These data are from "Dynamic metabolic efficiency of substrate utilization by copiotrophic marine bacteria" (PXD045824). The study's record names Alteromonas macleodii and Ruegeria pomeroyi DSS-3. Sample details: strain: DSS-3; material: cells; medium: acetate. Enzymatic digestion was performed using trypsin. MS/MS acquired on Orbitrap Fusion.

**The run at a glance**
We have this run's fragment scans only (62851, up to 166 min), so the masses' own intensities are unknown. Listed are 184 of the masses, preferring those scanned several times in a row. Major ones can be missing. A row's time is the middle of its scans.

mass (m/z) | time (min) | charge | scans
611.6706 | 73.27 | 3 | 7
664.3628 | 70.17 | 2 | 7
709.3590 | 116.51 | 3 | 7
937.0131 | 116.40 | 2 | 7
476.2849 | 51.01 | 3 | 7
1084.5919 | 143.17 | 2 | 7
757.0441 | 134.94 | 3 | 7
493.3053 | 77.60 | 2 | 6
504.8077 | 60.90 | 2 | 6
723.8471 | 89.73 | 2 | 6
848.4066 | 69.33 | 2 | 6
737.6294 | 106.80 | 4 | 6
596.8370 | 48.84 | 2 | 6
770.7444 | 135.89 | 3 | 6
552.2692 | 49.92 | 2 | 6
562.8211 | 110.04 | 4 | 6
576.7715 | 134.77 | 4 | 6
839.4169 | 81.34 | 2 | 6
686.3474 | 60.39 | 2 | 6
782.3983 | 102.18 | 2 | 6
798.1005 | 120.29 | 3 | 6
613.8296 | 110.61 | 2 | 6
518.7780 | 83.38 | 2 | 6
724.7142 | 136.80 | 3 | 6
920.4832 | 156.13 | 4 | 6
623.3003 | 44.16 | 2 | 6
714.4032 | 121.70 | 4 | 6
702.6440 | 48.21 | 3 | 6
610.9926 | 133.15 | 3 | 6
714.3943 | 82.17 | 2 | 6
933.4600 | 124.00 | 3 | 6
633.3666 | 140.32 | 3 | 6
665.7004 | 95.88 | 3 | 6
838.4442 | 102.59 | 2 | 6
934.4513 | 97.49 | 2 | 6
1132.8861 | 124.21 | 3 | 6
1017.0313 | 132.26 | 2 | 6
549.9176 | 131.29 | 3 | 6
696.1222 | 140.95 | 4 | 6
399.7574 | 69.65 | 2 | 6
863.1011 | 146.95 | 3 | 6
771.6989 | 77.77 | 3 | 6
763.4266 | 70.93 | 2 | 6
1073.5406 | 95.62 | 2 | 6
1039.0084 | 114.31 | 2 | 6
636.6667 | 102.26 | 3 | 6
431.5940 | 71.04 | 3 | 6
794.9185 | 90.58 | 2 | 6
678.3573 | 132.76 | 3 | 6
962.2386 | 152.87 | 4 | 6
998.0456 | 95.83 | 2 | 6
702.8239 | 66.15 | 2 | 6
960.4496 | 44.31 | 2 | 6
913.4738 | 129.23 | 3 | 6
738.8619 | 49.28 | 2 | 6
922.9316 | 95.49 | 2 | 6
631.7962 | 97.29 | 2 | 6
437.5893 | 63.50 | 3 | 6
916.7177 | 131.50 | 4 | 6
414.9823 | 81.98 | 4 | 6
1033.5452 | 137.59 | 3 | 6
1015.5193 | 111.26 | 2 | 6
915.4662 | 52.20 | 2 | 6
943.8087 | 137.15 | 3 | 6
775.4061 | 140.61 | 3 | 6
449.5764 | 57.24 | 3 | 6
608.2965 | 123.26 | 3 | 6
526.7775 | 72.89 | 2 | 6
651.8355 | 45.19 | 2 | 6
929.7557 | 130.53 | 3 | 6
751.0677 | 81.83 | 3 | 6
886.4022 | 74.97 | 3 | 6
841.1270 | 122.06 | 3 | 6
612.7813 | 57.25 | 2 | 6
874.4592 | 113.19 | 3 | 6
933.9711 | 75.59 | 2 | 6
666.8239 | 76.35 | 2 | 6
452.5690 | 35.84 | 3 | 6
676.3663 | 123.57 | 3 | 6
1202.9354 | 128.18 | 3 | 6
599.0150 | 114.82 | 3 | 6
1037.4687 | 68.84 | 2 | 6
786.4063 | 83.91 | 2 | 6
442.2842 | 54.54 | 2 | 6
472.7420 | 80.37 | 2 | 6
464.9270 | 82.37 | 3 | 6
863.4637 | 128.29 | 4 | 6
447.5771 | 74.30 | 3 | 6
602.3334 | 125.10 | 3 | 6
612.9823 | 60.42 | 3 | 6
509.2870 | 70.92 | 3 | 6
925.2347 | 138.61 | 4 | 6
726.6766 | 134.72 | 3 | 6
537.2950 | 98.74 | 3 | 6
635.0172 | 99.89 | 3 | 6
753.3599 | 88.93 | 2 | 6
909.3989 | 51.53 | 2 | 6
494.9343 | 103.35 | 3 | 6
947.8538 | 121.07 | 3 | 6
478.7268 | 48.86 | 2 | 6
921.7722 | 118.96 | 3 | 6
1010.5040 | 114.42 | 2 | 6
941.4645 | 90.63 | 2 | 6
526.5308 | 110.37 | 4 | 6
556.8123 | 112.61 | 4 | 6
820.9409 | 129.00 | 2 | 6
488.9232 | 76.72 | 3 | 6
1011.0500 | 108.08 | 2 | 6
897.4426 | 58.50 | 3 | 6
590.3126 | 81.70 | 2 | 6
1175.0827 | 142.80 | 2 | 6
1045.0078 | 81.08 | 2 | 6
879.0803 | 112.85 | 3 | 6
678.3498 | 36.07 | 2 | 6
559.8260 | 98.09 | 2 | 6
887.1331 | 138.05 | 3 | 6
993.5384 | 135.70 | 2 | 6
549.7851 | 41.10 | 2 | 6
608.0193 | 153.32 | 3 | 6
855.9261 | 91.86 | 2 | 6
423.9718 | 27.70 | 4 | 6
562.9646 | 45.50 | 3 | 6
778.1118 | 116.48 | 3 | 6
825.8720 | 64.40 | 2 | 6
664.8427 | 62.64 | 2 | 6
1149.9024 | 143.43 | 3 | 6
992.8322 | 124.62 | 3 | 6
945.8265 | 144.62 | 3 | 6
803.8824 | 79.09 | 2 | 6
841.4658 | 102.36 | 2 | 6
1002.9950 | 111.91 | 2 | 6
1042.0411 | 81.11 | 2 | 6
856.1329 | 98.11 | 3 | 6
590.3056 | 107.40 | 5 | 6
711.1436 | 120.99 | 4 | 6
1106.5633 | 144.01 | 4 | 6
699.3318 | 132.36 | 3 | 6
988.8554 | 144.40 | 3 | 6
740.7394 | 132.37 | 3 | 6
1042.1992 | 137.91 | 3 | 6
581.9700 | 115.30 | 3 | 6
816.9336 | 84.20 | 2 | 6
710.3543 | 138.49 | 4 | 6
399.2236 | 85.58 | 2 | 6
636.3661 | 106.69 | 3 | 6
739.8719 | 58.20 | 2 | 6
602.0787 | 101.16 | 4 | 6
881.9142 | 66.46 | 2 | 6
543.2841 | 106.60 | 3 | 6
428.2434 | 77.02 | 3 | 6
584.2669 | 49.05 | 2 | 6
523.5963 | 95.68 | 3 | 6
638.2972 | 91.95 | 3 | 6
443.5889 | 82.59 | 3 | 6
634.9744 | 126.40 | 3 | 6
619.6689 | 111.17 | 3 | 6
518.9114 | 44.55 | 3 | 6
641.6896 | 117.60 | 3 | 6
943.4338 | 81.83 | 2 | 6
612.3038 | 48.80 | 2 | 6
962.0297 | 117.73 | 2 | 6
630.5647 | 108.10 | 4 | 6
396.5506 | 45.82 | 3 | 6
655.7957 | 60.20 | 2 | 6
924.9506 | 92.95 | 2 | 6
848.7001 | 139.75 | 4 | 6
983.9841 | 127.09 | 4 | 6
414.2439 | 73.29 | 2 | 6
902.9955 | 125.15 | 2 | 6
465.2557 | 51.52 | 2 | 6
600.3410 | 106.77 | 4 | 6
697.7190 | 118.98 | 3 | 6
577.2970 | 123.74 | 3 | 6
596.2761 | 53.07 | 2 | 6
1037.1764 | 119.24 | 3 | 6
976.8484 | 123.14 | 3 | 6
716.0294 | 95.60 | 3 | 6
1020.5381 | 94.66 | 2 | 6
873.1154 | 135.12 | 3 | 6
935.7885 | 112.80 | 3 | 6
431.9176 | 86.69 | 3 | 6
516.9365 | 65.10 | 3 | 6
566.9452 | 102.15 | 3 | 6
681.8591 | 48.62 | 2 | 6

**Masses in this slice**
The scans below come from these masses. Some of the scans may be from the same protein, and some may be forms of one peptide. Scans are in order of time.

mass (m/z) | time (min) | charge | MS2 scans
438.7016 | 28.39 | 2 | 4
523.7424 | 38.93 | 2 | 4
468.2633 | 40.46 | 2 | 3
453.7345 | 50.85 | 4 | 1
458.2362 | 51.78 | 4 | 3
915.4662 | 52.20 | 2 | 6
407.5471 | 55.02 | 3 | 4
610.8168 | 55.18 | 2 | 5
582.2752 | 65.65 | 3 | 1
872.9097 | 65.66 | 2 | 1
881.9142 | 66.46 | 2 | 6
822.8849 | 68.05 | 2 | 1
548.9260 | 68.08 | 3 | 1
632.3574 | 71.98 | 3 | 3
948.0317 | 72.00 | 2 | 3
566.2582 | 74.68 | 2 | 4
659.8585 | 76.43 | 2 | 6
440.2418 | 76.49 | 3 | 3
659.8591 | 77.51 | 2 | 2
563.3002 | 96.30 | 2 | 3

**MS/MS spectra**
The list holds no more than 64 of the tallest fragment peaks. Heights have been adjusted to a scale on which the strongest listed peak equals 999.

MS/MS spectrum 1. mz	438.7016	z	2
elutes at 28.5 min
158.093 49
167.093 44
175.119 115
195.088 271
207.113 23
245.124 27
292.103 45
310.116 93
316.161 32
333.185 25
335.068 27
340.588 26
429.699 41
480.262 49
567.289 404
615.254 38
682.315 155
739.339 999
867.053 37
Top hit: HGDSFASR - very high, 99%
Fragment matches: {"y1-17": 158.093, "a2": 167.093, "y1": 175.119, "b2": 195.088, "y2-17": 245.124, "b3-18": 292.103, "b3": 310.116, "y3-17": 316.161, "y3": 333.185, "precursor-18^2": 429.699, "y4": 480.262, "y5": 567.289, "b6": 615.254, "y6": 682.315, "y7": 739.339}

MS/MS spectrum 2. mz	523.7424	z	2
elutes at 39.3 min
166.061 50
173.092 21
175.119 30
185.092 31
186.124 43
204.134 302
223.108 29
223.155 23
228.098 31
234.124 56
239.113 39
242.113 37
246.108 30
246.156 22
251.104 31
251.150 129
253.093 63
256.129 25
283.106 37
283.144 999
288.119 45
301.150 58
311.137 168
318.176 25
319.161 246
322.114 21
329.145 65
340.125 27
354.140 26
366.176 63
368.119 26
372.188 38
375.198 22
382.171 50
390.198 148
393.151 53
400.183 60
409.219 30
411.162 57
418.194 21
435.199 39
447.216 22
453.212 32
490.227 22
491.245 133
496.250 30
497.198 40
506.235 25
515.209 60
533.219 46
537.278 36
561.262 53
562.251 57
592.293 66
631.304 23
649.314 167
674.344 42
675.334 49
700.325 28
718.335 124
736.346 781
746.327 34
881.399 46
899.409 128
Top hit: FYSGTTADGK - very high, 99%
Fragment matches: {"int TA": 173.092, "y2-18": 186.124, "y2": 204.134, "int YS-28": 223.108, "int SGT-18": 228.098, "int SGT": 246.108, "int YS": 251.104, "a2": 283.144, "int TAD": 288.119, "y3-18": 301.150, "b2": 311.137, "y3": 319.161, "y4-18": 372.188, "y4": 390.198, "y5": 491.245, "y6": 592.293, "y7-18": 631.304, "y7": 649.314, "y8-18": 718.335, "y8": 736.346, "y9-18": 881.399, "y9": 899.409}
Likely interfering peptide: EGGGALADEAR, 2+, precursor 523.25. Ions: y1 175.119, y2 246.156, y3 375.198, y4 490.227, y5 561.262, y6 674.344

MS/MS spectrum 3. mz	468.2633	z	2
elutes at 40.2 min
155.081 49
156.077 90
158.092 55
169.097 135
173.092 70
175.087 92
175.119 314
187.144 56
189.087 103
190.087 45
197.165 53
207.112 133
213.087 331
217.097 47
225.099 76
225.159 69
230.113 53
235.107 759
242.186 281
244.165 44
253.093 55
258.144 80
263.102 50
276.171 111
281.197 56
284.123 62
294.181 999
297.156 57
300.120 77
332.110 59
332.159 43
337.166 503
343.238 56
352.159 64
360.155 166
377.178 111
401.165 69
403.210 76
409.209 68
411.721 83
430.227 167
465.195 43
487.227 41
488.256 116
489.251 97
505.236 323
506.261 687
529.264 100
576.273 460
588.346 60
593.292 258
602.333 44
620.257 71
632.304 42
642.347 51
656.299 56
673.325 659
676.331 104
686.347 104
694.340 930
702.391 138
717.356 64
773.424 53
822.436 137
Top hit: LKTSPDFK - very high, 99%
Fragment matches: {"int TS": 189.087, "int PD": 213.087, "b2-17": 225.159, "int DF-28": 235.107, "b2": 242.186, "int DF": 263.102, "y2-18": 276.171, "y2": 294.181, "int SPD": 300.120, "b3": 343.238, "int PDF": 360.155, "int TSPD": 401.165, "y7-17^2": 403.210, "y3": 409.209, "y7^2": 411.721, "y4": 506.261, "y5": 593.292, "b6": 642.347, "y6-18": 676.331, "y6": 694.340, "y7": 822.436}

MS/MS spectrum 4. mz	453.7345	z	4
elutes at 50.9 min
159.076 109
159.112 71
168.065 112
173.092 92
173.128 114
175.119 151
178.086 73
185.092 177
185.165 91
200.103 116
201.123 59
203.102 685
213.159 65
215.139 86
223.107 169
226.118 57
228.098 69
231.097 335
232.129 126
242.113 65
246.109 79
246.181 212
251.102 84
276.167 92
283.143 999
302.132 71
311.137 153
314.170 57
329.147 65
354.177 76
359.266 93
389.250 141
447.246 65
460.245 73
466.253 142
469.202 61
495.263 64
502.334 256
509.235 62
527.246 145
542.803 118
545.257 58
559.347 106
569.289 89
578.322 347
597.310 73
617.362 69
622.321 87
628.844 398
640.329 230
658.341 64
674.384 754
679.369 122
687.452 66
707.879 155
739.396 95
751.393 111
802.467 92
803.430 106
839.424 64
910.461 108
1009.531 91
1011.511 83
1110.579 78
Top hit: FYSGTTAD[-18.0106]GKDKAELVK - moderate, 80%
Fragment matches: {"int SGT-18": 228.098, "int SGT": 246.109, "y2": 246.181, "a2": 283.143, "b2": 311.137, "int AEL": 314.170, "int AD[-18.0106]GK": 354.177, "y3": 359.266, "y10^2": 542.803, "y5": 559.347, "y11^2": 578.322, "y12^2": 628.844, "y13^2": 679.369, "y14^2": 707.879, "y15^2": 751.393, "y7": 802.467}

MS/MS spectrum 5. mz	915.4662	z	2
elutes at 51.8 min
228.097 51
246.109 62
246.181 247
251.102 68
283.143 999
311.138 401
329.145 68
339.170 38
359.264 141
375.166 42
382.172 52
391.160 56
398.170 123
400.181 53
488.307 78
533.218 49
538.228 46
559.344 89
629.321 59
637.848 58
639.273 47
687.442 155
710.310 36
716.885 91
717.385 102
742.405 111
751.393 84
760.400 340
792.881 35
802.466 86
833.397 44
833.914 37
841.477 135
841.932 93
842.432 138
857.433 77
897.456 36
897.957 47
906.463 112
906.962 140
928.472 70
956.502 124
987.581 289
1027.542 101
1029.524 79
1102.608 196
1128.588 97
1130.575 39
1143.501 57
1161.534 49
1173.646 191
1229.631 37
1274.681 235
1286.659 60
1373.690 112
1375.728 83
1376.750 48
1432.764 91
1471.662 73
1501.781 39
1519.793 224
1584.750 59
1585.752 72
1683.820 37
Compared with scan 2, the neutral mass is about 783.45 Da heavier. Recurring here: that scan's b2. Moved by the same mass: scan 2's y2 to 987.581 (y9 here), y3 to 1102.608 (y10 here), y4 to 1173.646 (y11 here), y5 to 1274.681 (y12 here), y6 to 1375.728 (y13 here).
Top hit: FYSGTTADGKDKAELVK - very high, 99%
Fragment matches: {"int SGT-18": 228.097, "int SGT": 246.109, "y2": 246.181, "int YS": 251.102, "a2": 283.143, "b2": 311.138, "y3": 359.264, "b3": 398.170, "y4": 488.307, "b5-18": 538.228, "y5": 559.344, "y12^2": 637.848, "b6-18": 639.273, "y6": 687.442, "b7-18": 710.310, "y14^2": 716.885, "y14^2 M+1": 717.385, "y15-18^2": 751.393, "y15^2": 760.400, "b15^2": 792.881, "y7": 802.466, "y16^2": 841.932, "y16^2 M+1": 842.432, "precursor-18^2": 906.463, "precursor-18^2 M+1": 906.962, "y9": 987.581, "y10": 1102.608, "b11": 1143.501, "y11": 1173.646, "y12": 1274.681, "y13": 1375.728, "y14": 1432.764, "b14": 1471.662, "y15-18": 1501.781, "y15": 1519.793, "b15": 1584.750, "b15 M+1": 1585.752, "b16": 1683.820}

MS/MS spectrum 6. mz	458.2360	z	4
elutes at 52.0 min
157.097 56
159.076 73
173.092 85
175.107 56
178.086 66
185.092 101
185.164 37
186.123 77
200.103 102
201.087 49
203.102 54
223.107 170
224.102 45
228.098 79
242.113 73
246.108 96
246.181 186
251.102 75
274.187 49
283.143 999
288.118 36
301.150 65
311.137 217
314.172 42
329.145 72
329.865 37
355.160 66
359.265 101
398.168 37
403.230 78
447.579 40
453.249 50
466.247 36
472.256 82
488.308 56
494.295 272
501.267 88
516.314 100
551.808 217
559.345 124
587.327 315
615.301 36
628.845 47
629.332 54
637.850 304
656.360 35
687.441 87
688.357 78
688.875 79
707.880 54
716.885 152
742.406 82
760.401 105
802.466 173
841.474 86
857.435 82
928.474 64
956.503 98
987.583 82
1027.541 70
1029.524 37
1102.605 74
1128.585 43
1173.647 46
The same neutral mass as scan 5, in a different charge state and at about the same time. The peaks in common include that scan's y6, y7, y9, y10, y11, y12^2, y14^2 and y15^2.
Top hit: FYSGTTADGKDKAELVK - very high, 99%
Fragment matches: {"int GT": 159.076, "int TA": 173.092, "int TT-28": 175.107, "int TT-18": 185.092, "int GK": 186.123, "int AE": 201.087, "int TT": 203.102, "int YS-28": 223.107, "int SGT-18": 228.098, "int SGT": 246.108, "y2": 246.181, "int YS": 251.102, "a2": 283.143, "int TAD": 288.118, "int DGK": 301.150, "b2": 311.137, "int AEL": 314.172, "y9^3": 329.865, "y3": 359.265, "b3": 398.168, "y4": 488.308, "y9^2": 494.295, "y10^2": 551.808, "y5": 559.345, "y11^2": 587.327, "y12-18^2": 628.845, "y12-17^2": 629.332, "y12^2": 637.850, "y6": 687.441, "y14-18^2": 707.880, "y14^2": 716.885, "y15^2": 760.401, "y7": 802.466, "y9": 987.583, "y10": 1102.605, "y11": 1173.647}

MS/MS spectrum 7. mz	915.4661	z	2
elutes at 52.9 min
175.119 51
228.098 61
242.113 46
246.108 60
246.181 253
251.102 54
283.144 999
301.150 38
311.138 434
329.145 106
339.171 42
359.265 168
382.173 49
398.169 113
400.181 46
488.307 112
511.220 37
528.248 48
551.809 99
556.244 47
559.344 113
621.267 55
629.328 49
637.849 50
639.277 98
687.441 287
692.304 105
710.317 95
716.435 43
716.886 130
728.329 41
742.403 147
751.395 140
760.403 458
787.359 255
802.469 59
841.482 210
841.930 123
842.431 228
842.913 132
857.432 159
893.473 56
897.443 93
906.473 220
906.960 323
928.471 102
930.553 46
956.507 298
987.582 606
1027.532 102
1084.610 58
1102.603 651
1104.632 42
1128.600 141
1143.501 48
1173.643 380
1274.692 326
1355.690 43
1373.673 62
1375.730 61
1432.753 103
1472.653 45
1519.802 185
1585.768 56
The same precursor as scan 5. The peaks in common include that scan's y12, y12^2, y13, y14, y14^2, y15, y15^2 and y16^2.
Top hit: FYSGTTADGKDKAELVK - very high, 99%
Fragment matches: {"int SGT-18": 228.098, "int SGT": 246.108, "y2": 246.181, "int YS": 251.102, "a2": 283.144, "int DGK": 301.150, "b2": 311.138, "y3": 359.265, "b3": 398.169, "y4": 488.307, "a5": 528.248, "y10^2": 551.809, "b5": 556.244, "y5": 559.344, "y12-17^2": 629.328, "y12^2": 637.849, "b6-18": 639.277, "y6": 687.441, "b7-18": 710.317, "y14^2": 716.886, "b7": 728.329, "y15-18^2": 751.395, "y15^2": 760.403, "y7": 802.469, "y16^2": 841.930, "y16^2 M+1": 842.431, "precursor-18^2": 906.473, "precursor-17^2": 906.960, "y8": 930.553, "y9": 987.582, "y10-18": 1084.610, "y10": 1102.603, "b11": 1143.501, "y11": 1173.643, "y12": 1274.692, "y13": 1375.730, "y14": 1432.753, "y15": 1519.802}

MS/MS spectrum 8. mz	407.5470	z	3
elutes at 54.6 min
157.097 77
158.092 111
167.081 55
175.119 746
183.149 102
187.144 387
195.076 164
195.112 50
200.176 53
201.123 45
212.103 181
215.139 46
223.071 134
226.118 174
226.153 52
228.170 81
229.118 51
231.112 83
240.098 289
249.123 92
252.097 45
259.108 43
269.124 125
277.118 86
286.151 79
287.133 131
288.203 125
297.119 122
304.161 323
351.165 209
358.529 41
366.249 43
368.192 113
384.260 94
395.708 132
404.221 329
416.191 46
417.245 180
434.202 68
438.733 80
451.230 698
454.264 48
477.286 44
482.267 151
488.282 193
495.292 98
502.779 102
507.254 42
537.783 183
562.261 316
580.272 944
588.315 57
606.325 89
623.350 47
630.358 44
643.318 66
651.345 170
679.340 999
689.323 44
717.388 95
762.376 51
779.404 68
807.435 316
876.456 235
Top hit: EQGVKVEFER - very high, 99%
Fragment matches: {"int GV": 157.097, "y1-17": 158.092, "y1": 175.119, "int VK-28": 200.176, "int VE-28": 201.123, "y3^2": 226.118, "int VK": 228.170, "int VE": 229.118, "b2-18": 240.098, "int EF-28": 249.123, "int EF-18": 259.108, "int EF": 277.118, "y2-18": 286.151, "a3": 287.133, "b3-18": 297.119, "y2": 304.161, "int GVKV": 384.260, "y6-17^2": 395.708, "y6^2": 404.221, "y3-17": 434.202, "y3": 451.230, "y8^2": 482.267, "y9-17^2": 537.783, "y4-18": 562.261, "y4": 580.272, "b6-18": 623.350, "y5": 679.340, "y6": 807.435}
Likely interfering peptide: TIKPQYALER, 3+, precursor 406.90. Ions: b2 215.139, y3 417.245, y4 488.282, y5 651.345, y6 779.404, y7 876.456

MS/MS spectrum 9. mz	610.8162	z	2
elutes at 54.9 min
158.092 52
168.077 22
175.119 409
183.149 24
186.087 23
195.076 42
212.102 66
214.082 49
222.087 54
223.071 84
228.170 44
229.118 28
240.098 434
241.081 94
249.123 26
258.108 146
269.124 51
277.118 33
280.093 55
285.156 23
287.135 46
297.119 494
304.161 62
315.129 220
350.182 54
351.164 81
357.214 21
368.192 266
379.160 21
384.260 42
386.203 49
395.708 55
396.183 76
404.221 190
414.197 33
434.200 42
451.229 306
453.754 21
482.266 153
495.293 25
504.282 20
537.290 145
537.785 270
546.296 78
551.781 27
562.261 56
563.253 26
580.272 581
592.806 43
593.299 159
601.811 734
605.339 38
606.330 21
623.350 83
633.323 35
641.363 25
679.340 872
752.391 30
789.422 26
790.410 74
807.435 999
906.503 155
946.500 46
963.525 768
The same neutral mass as scan 8, in a different charge state and at about the same time. The peaks in common include that scan's y1, y2, y3, y4, y5, y6, y6^2 and y8^2.
Top hit: EQGVKVEFER - very high, 99%
Fragment matches: {"y1-17": 158.092, "y1": 175.119, "int QG": 186.087, "int VK": 228.170, "int VE": 229.118, "b2-18": 240.098, "b2-17": 241.081, "int EF-28": 249.123, "b2": 258.108, "int EF": 277.118, "int QGV": 285.156, "a3": 287.135, "b3-18": 297.119, "y2": 304.161, "b3": 315.129, "int KVE": 357.214, "int GVKV": 384.260, "a4": 386.203, "y6-17^2": 395.708, "b4-18": 396.183, "y6^2": 404.221, "b4": 414.197, "y3-17": 434.200, "y3": 451.229, "y7^2": 453.754, "y8^2": 482.266, "int KVEF": 504.282, "y9-18^2": 537.290, "y9-17^2": 537.785, "y9^2": 546.296, "y4-18": 562.261, "y4": 580.272, "precursor-18^2": 601.811, "b6-18": 623.350, "b6": 641.363, "y5": 679.340, "b7-18": 752.391, "y6-18": 789.422, "y6-17": 790.410, "y6": 807.435, "y7": 906.503, "y8-17": 946.500, "y8": 963.525}

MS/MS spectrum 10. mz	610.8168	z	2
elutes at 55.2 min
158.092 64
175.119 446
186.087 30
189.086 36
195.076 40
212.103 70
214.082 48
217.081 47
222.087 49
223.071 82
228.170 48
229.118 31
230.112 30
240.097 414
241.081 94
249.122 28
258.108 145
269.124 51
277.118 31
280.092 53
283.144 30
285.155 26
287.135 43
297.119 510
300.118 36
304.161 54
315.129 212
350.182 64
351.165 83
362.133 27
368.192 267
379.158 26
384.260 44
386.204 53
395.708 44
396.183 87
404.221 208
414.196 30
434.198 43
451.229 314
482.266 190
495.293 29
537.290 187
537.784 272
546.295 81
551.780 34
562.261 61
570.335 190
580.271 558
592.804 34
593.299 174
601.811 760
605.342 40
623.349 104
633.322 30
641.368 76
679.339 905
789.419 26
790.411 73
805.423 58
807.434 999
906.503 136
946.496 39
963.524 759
Same neutral mass as scan 8, at another charge. Shared peaks include scan 8's y1, y2, y3, y4, y5, y6, y6^2 and y8^2.
Top hit: EQGVKVEFER - very high, 99%
Fragment matches: {"y1-17": 158.092, "y1": 175.119, "int QG": 186.087, "int VK": 228.170, "int VE": 229.118, "a2": 230.112, "b2-18": 240.097, "b2-17": 241.081, "int EF-28": 249.122, "b2": 258.108, "int EF": 277.118, "int QGV": 285.155, "a3": 287.135, "b3-18": 297.119, "y2": 304.161, "b3": 315.129, "int GVKV": 384.260, "a4": 386.204, "y6-17^2": 395.708, "b4-18": 396.183, "y6^2": 404.221, "b4": 414.196, "y3-17": 434.198, "y3": 451.229, "y8^2": 482.266, "y9-18^2": 537.290, "y9-17^2": 537.784, "y9^2": 546.295, "y4-18": 562.261, "y4": 580.271, "precursor-18^2": 601.811, "b6-18": 623.349, "y5": 679.339, "y6-18": 789.419, "y6-17": 790.411, "y6": 807.434, "y7": 906.503, "y8-17": 946.496, "y8": 963.524}

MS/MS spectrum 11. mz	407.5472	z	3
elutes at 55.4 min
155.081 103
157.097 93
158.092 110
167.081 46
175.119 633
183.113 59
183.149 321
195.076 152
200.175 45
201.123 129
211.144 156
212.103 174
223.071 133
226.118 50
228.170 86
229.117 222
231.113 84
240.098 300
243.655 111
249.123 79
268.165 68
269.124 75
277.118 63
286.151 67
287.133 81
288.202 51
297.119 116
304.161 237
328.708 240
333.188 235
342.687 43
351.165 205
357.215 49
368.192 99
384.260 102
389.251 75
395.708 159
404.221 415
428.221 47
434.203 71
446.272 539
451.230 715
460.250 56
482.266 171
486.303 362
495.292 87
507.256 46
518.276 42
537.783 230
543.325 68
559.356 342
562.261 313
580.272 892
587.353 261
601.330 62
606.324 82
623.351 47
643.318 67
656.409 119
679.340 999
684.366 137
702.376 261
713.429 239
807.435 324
The same precursor as scan 8. The peaks in common include that scan's y2, y3, y3^2, y4, y5, y6, y6^2 and y8^2.
Top hit: EQGVKVEFER - very high, 99%
Fragment matches: {"int GV": 157.097, "y1-17": 158.092, "y1": 175.119, "int VK-28": 200.175, "int VE-28": 201.123, "y3^2": 226.118, "int VK": 228.170, "int VE": 229.117, "b2-18": 240.098, "int EF-28": 249.123, "int EF": 277.118, "y2-18": 286.151, "a3": 287.133, "b3-18": 297.119, "y2": 304.161, "int KVE": 357.215, "int GVKV": 384.260, "y6-17^2": 395.708, "y6^2": 404.221, "y3-17": 434.203, "y3": 451.230, "y8^2": 482.266, "y9-17^2": 537.783, "y4-18": 562.261, "y4": 580.272, "b6-18": 623.351, "y5": 679.340, "y6": 807.435}

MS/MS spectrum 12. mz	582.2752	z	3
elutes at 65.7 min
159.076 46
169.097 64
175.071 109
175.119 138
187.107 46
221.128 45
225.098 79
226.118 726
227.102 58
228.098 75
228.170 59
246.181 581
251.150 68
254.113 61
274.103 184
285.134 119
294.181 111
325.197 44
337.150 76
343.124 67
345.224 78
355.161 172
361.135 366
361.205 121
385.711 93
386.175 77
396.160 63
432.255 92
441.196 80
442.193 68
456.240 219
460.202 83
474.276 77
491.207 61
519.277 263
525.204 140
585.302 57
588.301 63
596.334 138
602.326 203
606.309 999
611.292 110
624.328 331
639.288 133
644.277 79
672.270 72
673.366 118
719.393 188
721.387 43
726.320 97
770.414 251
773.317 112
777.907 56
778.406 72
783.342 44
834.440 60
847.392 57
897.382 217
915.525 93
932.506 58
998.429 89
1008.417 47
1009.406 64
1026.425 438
Top hit: D[-18.0106]GVTFHSGNELSSADVK - moderate, 80%; or DGVT[-18.0106]FHSGNELSSADVK - very low, 5%
The doubt is over which residue is modified.
Fragment matches (top candidate): {"int SA": 159.076, "int SS": 175.071, "int HS": 225.098, "a3": 226.118, "y2-18": 228.170, "y2": 246.181, "b3": 254.113, "int SAD": 274.103, "int FH": 285.134, "b4-18": 337.150, "b4": 355.161, "int SSAD": 361.135, "y3": 361.205, "int HSGN": 396.160, "y5": 519.277, "y6-18": 588.301, "y6": 606.309, "a6": 611.292, "b6": 639.288, "y7": 719.393, "b7": 726.320, "b8": 783.342, "b9": 897.382, "a10": 998.429, "b10-18": 1008.417, "b10-17": 1009.406, "b10": 1026.425}

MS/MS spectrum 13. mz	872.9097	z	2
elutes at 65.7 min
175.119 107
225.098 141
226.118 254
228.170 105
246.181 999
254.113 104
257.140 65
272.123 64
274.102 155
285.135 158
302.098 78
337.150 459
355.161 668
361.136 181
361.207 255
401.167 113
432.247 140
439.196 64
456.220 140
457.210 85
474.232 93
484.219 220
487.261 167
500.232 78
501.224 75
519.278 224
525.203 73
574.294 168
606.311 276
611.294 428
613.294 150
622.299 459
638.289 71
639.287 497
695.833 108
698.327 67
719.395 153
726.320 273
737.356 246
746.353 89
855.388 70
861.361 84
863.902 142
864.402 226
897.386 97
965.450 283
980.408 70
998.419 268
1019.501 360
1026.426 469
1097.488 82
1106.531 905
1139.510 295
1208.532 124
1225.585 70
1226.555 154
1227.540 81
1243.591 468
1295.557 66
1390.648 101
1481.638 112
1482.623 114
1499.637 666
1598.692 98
Top hit: DGVT[-18.0106]FHSGNELSSADVK - low, 60%; or D[-18.0106]GVTFHSGNELSSADVK - very low, 30%
The doubt is over which residue is modified.
Fragment matches (top candidate): {"int HS": 225.098, "y2-18": 228.170, "y2": 246.181, "b3-18": 254.113, "int FH-28": 257.140, "b3": 272.123, "int SAD": 274.102, "int FH": 285.135, "b4-18": 337.150, "b4": 355.161, "int SSAD": 361.136, "y3": 361.207, "y4": 432.247, "b5-18": 484.219, "y5": 519.278, "y6": 606.311, "a6": 611.294, "y12-18^2": 613.294, "y12^2": 622.299, "b6": 639.287, "y13^2": 695.833, "a7": 698.327, "y7": 719.395, "b7": 726.320, "y14^2": 737.356, "precursor-18^2": 863.902, "precursor-17^2": 864.402, "b9": 897.386, "y10": 1019.501, "b10": 1026.426, "y11": 1106.531, "b11": 1139.510, "b12-18": 1208.532, "y12-18": 1225.585, "b12": 1226.555, "y12": 1243.591, "b13-18": 1295.557, "y13": 1390.648, "b15-18": 1481.638, "b15-17": 1482.623, "b15": 1499.637, "b16": 1598.692}

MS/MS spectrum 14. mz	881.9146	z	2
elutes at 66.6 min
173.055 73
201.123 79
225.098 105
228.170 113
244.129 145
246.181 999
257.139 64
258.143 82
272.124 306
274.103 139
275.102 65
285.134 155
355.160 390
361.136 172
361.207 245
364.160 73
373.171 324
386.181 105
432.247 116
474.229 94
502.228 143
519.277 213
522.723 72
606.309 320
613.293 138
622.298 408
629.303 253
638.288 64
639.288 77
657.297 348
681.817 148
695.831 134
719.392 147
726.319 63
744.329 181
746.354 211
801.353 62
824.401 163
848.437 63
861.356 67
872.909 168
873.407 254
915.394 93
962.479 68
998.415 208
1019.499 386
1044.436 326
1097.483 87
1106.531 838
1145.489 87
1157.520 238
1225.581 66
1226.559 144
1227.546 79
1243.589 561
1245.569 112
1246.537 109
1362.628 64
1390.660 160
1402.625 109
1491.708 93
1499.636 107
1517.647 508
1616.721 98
Top hit: DGVTFHSGNELSSADVK - very high, 99%
Fragment matches: {"b2": 173.055, "int VT": 201.123, "int HS": 225.098, "y2-18": 228.170, "a3": 244.129, "y2": 246.181, "int FH-28": 257.139, "int GVT": 258.143, "b3": 272.124, "int SAD": 274.103, "int FH": 285.134, "b4-18": 355.160, "int SSAD": 361.136, "y3": 361.207, "b4": 373.171, "int TFH": 386.181, "y4": 432.247, "b5-18": 502.228, "y5": 519.277, "b10^2": 522.723, "y6": 606.309, "y12-18^2": 613.293, "y12^2": 622.298, "a6": 629.303, "b6-18": 639.288, "b6": 657.297, "y13^2": 695.831, "y7": 719.392, "b7-18": 726.319, "b7": 744.329, "y14^2": 746.354, "b8": 801.353, "y16^2": 824.401, "y8": 848.437, "precursor-18^2": 872.909, "precursor-17^2": 873.407, "b9": 915.394, "y9": 962.479, "y10": 1019.499, "b10": 1044.436, "y11": 1106.531, "b11": 1157.520, "y12-18": 1225.581, "y12": 1243.589, "y13": 1390.660, "b14": 1402.625, "y14": 1491.708, "b15-18": 1499.636, "b15": 1517.647, "b16": 1616.721}

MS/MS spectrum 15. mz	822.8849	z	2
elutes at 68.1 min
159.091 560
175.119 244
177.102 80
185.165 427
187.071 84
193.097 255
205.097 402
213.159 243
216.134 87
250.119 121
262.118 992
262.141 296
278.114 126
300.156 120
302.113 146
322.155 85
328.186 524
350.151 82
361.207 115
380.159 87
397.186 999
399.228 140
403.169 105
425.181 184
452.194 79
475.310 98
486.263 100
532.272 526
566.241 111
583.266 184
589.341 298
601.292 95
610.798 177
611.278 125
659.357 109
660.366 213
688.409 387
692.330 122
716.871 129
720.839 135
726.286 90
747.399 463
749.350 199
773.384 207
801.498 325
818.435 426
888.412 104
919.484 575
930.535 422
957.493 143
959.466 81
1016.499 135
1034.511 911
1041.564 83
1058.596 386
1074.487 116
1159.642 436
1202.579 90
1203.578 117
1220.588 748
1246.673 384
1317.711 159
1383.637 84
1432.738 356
Top hit: FGGYWDTASKGNVDK - very high, 99%
Fragment matches: {"immonium W": 159.091, "a2": 177.102, "b2": 205.097, "int SK": 216.134, "b3": 262.118, "y2": 262.141, "int GGY": 278.114, "int WD": 302.113, "int YW-28": 322.155, "int YW": 350.151, "y3": 361.207, "a4": 397.186, "b4": 425.181, "y5": 532.272, "y11^2": 610.798, "y6": 660.366, "y13^2": 720.839, "b6": 726.286, "y7": 747.399, "y14^2": 749.350, "y8": 818.435, "y9": 919.484, "y10-18": 1016.499, "y10": 1034.511, "y11-18": 1202.579, "y11-18 M+1": 1203.578, "y11": 1220.588, "b13": 1383.637}
Likely interfering peptide: VLDASTQEIVNTAKR, 2+, precursor 822.95. Ions: y1 175.119, b2 213.159, b3 328.186, y5 589.341, y6 688.409, y7 801.498, y8 930.535, b9 957.493, y9 1058.596, y10 1159.642, y11 1246.673, y12 1317.711, y13 1432.738

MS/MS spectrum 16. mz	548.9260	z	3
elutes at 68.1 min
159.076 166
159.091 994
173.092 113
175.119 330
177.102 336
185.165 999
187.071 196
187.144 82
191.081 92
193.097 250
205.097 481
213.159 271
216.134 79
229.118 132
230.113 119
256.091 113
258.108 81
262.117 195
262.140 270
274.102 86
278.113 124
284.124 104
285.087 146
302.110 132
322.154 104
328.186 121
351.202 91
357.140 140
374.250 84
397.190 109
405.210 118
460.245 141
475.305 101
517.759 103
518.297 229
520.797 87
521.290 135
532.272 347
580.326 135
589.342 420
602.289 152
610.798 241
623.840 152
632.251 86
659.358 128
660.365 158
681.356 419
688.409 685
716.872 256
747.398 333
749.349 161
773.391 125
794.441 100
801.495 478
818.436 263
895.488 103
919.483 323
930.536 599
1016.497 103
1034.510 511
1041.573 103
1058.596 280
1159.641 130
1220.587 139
The same neutral mass as scan 15, in a different charge state and at about the same time. Recurring here: scan 15's y6, y7, y8, y9, y10, y11, y11^2 and y14^2.
Top hit: FGGYWDTASKGNVDK - very high, 99%
Fragment matches: {"immonium W": 159.091, "a2": 177.102, "b2": 205.097, "b3": 262.117, "y2": 262.140, "int GGY": 278.113, "y9^2": 460.245, "y10^2": 517.759, "y5": 532.272, "y11-17^2": 602.289, "y11^2": 610.798, "y6": 660.365, "y7": 747.398, "y14^2": 749.349, "y8": 818.436, "y9": 919.483, "y10-18": 1016.497, "y10": 1034.510, "y11": 1220.587}
Likely interfering peptide: VLDASTQEIVNTAKR, 3+, precursor 548.97. Ions: y1 175.119, b2 213.159, b3 328.186, y3 374.250, y5 589.342, y6 688.409, y7 801.495, y8 930.536, y9 1058.596, y10 1159.641

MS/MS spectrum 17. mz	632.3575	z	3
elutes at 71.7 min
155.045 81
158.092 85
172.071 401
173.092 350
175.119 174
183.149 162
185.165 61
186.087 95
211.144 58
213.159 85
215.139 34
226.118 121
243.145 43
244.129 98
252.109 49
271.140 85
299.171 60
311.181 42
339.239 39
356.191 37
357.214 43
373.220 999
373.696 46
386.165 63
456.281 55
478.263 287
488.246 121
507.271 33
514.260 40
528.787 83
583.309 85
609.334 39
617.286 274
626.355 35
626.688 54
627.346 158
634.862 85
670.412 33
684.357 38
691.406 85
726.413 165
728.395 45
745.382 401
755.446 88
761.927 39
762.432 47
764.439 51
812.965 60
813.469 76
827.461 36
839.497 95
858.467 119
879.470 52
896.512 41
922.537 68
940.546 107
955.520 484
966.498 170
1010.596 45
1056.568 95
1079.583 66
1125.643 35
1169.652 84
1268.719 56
Top hit: GNVDKIVLTPIKEDPTR - very high, 99%
Fragment matches: {"b2-17": 155.045, "y1-17": 158.092, "b2": 172.071, "y1": 175.119, "int PI-28": 183.149, "int IV-28": 185.165, "int PI": 211.144, "int IV": 213.159, "int LT": 215.139, "a3": 243.145, "int DK": 244.129, "b3": 271.140, "int PIK": 339.239, "y3-17": 356.191, "int DKI": 357.214, "y3": 373.220, "b4": 386.165, "int VDKI": 456.281, "y8^2": 478.263, "y4": 488.246, "b5": 514.260, "y9^2": 528.787, "int PIKED": 583.309, "b6-18": 609.334, "y5": 617.286, "precursor-18^3": 626.355, "precursor-17^3": 626.688, "b6": 627.346, "y11^2": 634.862, "y12^2": 691.406, "b7": 726.413, "y6": 745.382, "y13^2": 755.446, "b14^2": 761.927, "b14^2 M+1": 762.432, "y14^2": 812.965, "y14^2 M+1": 813.469, "b8": 839.497, "y7": 858.467, "b9-18": 922.537, "b9": 940.546, "y8": 955.520, "y9": 1056.568, "y10": 1169.652, "y11": 1268.719}

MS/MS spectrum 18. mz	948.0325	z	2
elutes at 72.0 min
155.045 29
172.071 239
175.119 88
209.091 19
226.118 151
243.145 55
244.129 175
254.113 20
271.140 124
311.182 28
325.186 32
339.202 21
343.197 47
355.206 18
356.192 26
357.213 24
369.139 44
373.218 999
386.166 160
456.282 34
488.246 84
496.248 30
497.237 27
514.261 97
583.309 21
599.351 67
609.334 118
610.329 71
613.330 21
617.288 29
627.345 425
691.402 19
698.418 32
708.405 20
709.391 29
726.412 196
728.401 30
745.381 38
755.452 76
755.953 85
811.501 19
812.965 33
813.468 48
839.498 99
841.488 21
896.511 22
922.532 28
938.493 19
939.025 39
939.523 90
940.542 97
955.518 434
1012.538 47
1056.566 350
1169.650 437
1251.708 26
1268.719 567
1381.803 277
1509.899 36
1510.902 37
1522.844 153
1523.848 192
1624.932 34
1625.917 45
The same neutral mass as scan 17, in a different charge state and at about the same time. Recurring here: scan 17's y6, y8, y9, y10, y11, y12^2, y13^2 and y14^2.
Top hit: GNVDKIVLTPIKEDPTR - very high, 99%
Fragment matches: {"b2-17": 155.045, "b2": 172.071, "y1": 175.119, "a3": 243.145, "int DK": 244.129, "b3-17": 254.113, "b3": 271.140, "int VDK": 343.197, "y3-18": 355.206, "y3-17": 356.192, "int DKI": 357.213, "b4-17": 369.139, "y3": 373.218, "b4": 386.166, "int VDKI": 456.282, "y4": 488.246, "b5-18": 496.248, "b5-17": 497.237, "b5": 514.261, "int PIKED": 583.309, "a6": 599.351, "b6-18": 609.334, "y5": 617.288, "b6": 627.345, "y12^2": 691.402, "a7": 698.418, "b7-18": 708.405, "b7-17": 709.391, "b7": 726.412, "y6": 745.381, "y13^2": 755.452, "y13^2 M+1": 755.953, "a8": 811.501, "y14^2": 812.965, "y14^2 M+1": 813.468, "b8": 839.498, "b9-18": 922.532, "y8-17": 938.493, "precursor-18^2": 939.025, "precursor-17^2": 939.523, "b9": 940.542, "y8": 955.518, "y9": 1056.566, "y10": 1169.650, "y11": 1268.719, "y12": 1381.803, "y13": 1509.899, "y13 M+1": 1510.902, "b14": 1522.844, "b14 M+1": 1523.848, "y14": 1624.932}

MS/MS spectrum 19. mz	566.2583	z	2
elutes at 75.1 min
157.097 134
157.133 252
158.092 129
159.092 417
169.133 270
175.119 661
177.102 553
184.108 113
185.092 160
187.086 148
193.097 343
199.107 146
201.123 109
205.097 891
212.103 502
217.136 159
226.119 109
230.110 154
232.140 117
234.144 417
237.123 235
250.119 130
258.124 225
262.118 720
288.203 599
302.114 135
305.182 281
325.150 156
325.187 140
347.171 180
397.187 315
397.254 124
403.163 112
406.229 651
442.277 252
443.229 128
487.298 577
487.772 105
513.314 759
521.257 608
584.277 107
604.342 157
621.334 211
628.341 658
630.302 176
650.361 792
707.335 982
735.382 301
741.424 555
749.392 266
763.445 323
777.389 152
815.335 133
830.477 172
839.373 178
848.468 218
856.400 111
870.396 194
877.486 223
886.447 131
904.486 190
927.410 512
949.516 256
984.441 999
Compared with scan 15, this peptide measures about 513.25 Da lighter. Recurring here: scan 15's b2 and b3. Moved by the same mass: scan 15's y7 to 234.144 (y2 here), y8 to 305.182 (y3 here), y9 to 406.229 (y4 here), y10 to 521.257 (y5 here), y11 to 707.335 (y6 here).
Top hit: FGGYWDTASK - very high, 99%
Fragment matches: {"immonium W": 159.092, "a2": 177.102, "b2-18": 187.086, "b2": 205.097, "y2": 234.144, "b3": 262.118, "y3": 305.182, "int WDT": 403.163, "y4": 406.229, "y5": 521.257, "y6": 707.335, "y7": 870.396, "y9": 984.441}

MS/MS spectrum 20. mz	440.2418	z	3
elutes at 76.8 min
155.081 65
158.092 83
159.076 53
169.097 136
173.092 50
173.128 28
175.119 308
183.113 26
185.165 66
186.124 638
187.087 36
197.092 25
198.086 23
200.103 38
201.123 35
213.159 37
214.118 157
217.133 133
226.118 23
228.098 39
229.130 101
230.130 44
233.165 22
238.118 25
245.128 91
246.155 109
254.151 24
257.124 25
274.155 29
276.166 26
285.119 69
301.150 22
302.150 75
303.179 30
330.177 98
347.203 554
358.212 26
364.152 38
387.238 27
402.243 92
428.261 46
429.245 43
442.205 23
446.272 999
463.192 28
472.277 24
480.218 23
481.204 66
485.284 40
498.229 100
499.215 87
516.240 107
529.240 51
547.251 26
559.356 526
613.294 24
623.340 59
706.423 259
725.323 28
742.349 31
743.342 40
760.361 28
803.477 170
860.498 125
Top hit: NVSGTGPFIVTAR - very high, 99%
Fragment matches: {"int GP": 155.081, "y1-17": 158.092, "int GT": 159.076, "int TA": 173.092, "int VT-28": 173.128, "y1": 175.119, "int VT-18": 183.113, "int IV-28": 185.165, "a2": 186.124, "b2-17": 197.092, "int VT": 201.123, "int IV": 213.159, "b2": 214.118, "int PF-28": 217.133, "y2-17": 229.130, "int PF": 245.128, "y2": 246.155, "b3": 301.150, "int GPF": 302.150, "y3-17": 330.177, "y3": 347.203, "int PFI": 358.212, "y7^2": 402.243, "y4-18": 428.261, "y4-17": 429.245, "y4": 446.272, "b6-18": 498.229, "b6-17": 499.215, "b6": 516.240, "y5": 559.356, "b7": 613.294, "y6": 706.423, "b8-18": 742.349, "b8-17": 743.342, "b8": 760.361, "y7": 803.477, "y8": 860.498}

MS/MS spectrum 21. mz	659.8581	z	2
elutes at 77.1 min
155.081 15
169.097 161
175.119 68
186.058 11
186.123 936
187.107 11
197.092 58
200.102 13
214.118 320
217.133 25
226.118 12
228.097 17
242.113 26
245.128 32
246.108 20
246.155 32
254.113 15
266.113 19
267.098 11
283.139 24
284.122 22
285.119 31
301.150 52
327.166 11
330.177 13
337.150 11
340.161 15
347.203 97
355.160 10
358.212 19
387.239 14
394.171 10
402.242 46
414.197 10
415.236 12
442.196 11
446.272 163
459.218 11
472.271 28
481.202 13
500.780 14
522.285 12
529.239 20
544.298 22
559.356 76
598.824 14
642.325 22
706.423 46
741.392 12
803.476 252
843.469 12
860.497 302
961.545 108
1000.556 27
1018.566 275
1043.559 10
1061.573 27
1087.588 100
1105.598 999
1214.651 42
Same neutral mass as scan 20, in a different charge state and at about the same time. The peaks in common include that scan's y2, y3, y4, y5, y6, y7, y7^2 and y8.
Top hit: NVSGTGPFIVTAR - very high, 99%
Fragment matches: {"int GP": 155.081, "int VS-18": 169.097, "y1": 175.119, "a2": 186.123, "int VS": 187.107, "b2-17": 197.092, "b2": 214.118, "int PF-28": 217.133, "int SGT-18": 228.097, "int PF": 245.128, "int SGT": 246.108, "y2": 246.155, "b3-18": 283.139, "b3-17": 284.122, "b3": 301.150, "y3-17": 330.177, "b4-18": 340.161, "y3": 347.203, "int PFI": 358.212, "y7^2": 402.242, "int GPFI": 415.236, "b5-17": 442.196, "y4": 446.272, "b5": 459.218, "y9-18^2": 472.271, "y10-18^2": 500.780, "y11-18^2": 544.298, "y5": 559.356, "y6": 706.423, "y7": 803.476, "y8-17": 843.469, "y8": 860.497, "y9": 961.545, "y10-18": 1000.556, "y10": 1018.566, "y11-18": 1087.588, "y11": 1105.598}

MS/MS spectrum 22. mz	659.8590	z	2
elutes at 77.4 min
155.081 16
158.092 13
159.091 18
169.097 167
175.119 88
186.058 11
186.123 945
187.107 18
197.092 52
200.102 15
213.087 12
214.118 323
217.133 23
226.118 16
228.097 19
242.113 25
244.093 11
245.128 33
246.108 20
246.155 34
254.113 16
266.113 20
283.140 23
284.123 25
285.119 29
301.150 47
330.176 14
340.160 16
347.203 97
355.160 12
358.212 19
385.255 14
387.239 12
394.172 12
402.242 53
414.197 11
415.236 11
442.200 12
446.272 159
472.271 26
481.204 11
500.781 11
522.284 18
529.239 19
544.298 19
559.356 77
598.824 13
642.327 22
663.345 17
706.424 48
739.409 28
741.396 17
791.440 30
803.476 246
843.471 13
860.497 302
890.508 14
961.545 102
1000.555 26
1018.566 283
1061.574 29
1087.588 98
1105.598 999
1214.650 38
Same neutral mass as scan 20, at another charge. The peaks in common include that scan's y2, y3, y4, y5, y6, y7, y7^2 and y8.
Top hit: NVSGTGPFIVTAR - very high, 99%
Fragment matches: {"int GP": 155.081, "y1-17": 158.092, "int VS-18": 169.097, "y1": 175.119, "a2": 186.123, "int VS": 187.107, "b2-17": 197.092, "b2": 214.118, "int PF-28": 217.133, "int SGT-18": 228.097, "int PF": 245.128, "int SGT": 246.108, "y2": 246.155, "b3-18": 283.140, "b3-17": 284.123, "b3": 301.150, "y3-17": 330.176, "b4-18": 340.160, "y3": 347.203, "int PFI": 358.212, "y7^2": 402.242, "int GPFI": 415.236, "y4": 446.272, "y9-18^2": 472.271, "y10-18^2": 500.781, "y11-18^2": 544.298, "y5": 559.356, "y6": 706.424, "y7": 803.476, "y8-17": 843.471, "y8": 860.497, "y9": 961.545, "y10-18": 1000.555, "y10": 1018.566, "y11-18": 1087.588, "y11": 1105.598}

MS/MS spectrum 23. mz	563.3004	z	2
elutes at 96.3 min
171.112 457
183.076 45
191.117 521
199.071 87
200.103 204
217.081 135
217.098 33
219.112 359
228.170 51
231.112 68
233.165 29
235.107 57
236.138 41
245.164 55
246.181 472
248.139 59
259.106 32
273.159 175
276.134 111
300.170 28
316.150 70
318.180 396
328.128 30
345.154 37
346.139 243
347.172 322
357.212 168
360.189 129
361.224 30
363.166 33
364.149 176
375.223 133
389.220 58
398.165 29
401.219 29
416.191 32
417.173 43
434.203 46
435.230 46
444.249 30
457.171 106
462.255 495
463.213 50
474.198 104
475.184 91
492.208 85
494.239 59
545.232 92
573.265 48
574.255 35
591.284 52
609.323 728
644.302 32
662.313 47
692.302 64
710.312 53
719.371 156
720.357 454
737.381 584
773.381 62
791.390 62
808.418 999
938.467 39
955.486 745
Top hit: GIFAQFSEVK - very high, 99%
Fragment matches: {"b2": 171.112, "int FA-28": 191.117, "int SE-18": 199.071, "int AQ": 200.103, "int SE": 217.081, "int FS-18": 217.098, "int FA": 219.112, "y2-18": 228.170, "int FS": 235.107, "y2": 246.181, "int QF-28": 248.139, "int QF": 276.134, "b3-18": 300.170, "int SEV": 316.150, "b3": 318.180, "int QFS-18": 345.154, "int FSE-18": 346.139, "int FAQ": 347.172, "y3-18": 357.212, "y6-18^2": 360.189, "a4": 361.224, "int QFS": 363.166, "int FSE": 364.149, "y3": 375.223, "b4": 389.220, "int AQFS": 434.203, "y4-18": 444.249, "y4": 462.255, "int QFSE": 492.208, "int FAQF": 494.239, "y5": 609.323, "y6-18": 719.371, "y6-17": 720.357, "y6": 737.381, "y7-17": 791.390, "y7": 808.418, "y8-17": 938.467, "y8": 955.486}

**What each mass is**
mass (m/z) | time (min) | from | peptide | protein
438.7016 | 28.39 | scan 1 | HGDSFASR | Oligopeptide/dipeptide ABC transporter, periplasmic substrate-binding protein (Q5LLZ1)
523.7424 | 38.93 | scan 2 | FYSGTTADGK | Oligopeptide/dipeptide ABC transporter, periplasmic substrate-binding protein (Q5LLZ1)
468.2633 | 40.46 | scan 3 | LKTSPDFK | Oligopeptide/dipeptide ABC transporter, periplasmic substrate-binding protein (Q5LLZ1)
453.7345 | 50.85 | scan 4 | FYSGTTAD[-18.0106]GKDKAELVK (uncertain) | Oligopeptide/dipeptide ABC transporter, periplasmic substrate-binding protein (Q5LLZ1), if the peptide is right
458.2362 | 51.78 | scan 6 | FYSGTTADGKDKAELVK | Oligopeptide/dipeptide ABC transporter, periplasmic substrate-binding protein (Q5LLZ1)
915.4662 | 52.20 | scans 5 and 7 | FYSGTTADGKDKAELVK | Oligopeptide/dipeptide ABC transporter, periplasmic substrate-binding protein (Q5LLZ1)
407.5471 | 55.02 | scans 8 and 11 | EQGVKVEFER | Oligopeptide/dipeptide ABC transporter, periplasmic substrate-binding protein (Q5LLZ1)
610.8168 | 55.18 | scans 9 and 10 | EQGVKVEFER | Oligopeptide/dipeptide ABC transporter, periplasmic substrate-binding protein (Q5LLZ1)
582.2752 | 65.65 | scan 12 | D[-18.0106]GVTFHSGNELSSADVK (site uncertain) | Oligopeptide/dipeptide ABC transporter, periplasmic substrate-binding protein (Q5LLZ1)
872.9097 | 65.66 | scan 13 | DGVT[-18.0106]FHSGNELSSADVK (site uncertain) | Oligopeptide/dipeptide ABC transporter, periplasmic substrate-binding protein (Q5LLZ1)
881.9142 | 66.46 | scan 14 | DGVTFHSGNELSSADVK | Oligopeptide/dipeptide ABC transporter, periplasmic substrate-binding protein (Q5LLZ1)
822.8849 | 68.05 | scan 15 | FGGYWDTASKGNVDK | Oligopeptide/dipeptide ABC transporter, periplasmic substrate-binding protein (Q5LLZ1)
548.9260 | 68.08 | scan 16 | FGGYWDTASKGNVDK | Oligopeptide/dipeptide ABC transporter, periplasmic substrate-binding protein (Q5LLZ1)
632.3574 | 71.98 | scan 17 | GNVDKIVLTPIKEDPTR | Oligopeptide/dipeptide ABC transporter, periplasmic substrate-binding protein (Q5LLZ1)
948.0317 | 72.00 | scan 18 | GNVDKIVLTPIKEDPTR | Oligopeptide/dipeptide ABC transporter, periplasmic substrate-binding protein (Q5LLZ1)
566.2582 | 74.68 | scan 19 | FGGYWDTASK | Oligopeptide/dipeptide ABC transporter, periplasmic substrate-binding protein (Q5LLZ1)
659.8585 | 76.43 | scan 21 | NVSGTGPFIVTAR | Oligopeptide/dipeptide ABC transporter, periplasmic substrate-binding protein (Q5LLZ1)
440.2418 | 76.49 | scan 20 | NVSGTGPFIVTAR | Oligopeptide/dipeptide ABC transporter, periplasmic substrate-binding protein (Q5LLZ1)
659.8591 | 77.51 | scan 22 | NVSGTGPFIVTAR | Oligopeptide/dipeptide ABC transporter, periplasmic substrate-binding protein (Q5LLZ1)
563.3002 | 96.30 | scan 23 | GIFAQFSEVK | Oligopeptide/dipeptide ABC transporter, periplasmic substrate-binding protein (Q5LLZ1)

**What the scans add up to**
- Scans 1, 2, 3, 5, 6, 7, 8, 9, 10, 11, 12, 13, 14, 15, 16, 17, 18, 19, 20, 21, 22 and 23: 11 peptides of Oligopeptide/dipeptide ABC transporter, periplasmic substrate-binding protein (SPO3774, Q5LLZ1). These scans cover residues 91-107, 113-130 and 162-236 of its 519 residues. Scan 4 may belong here too.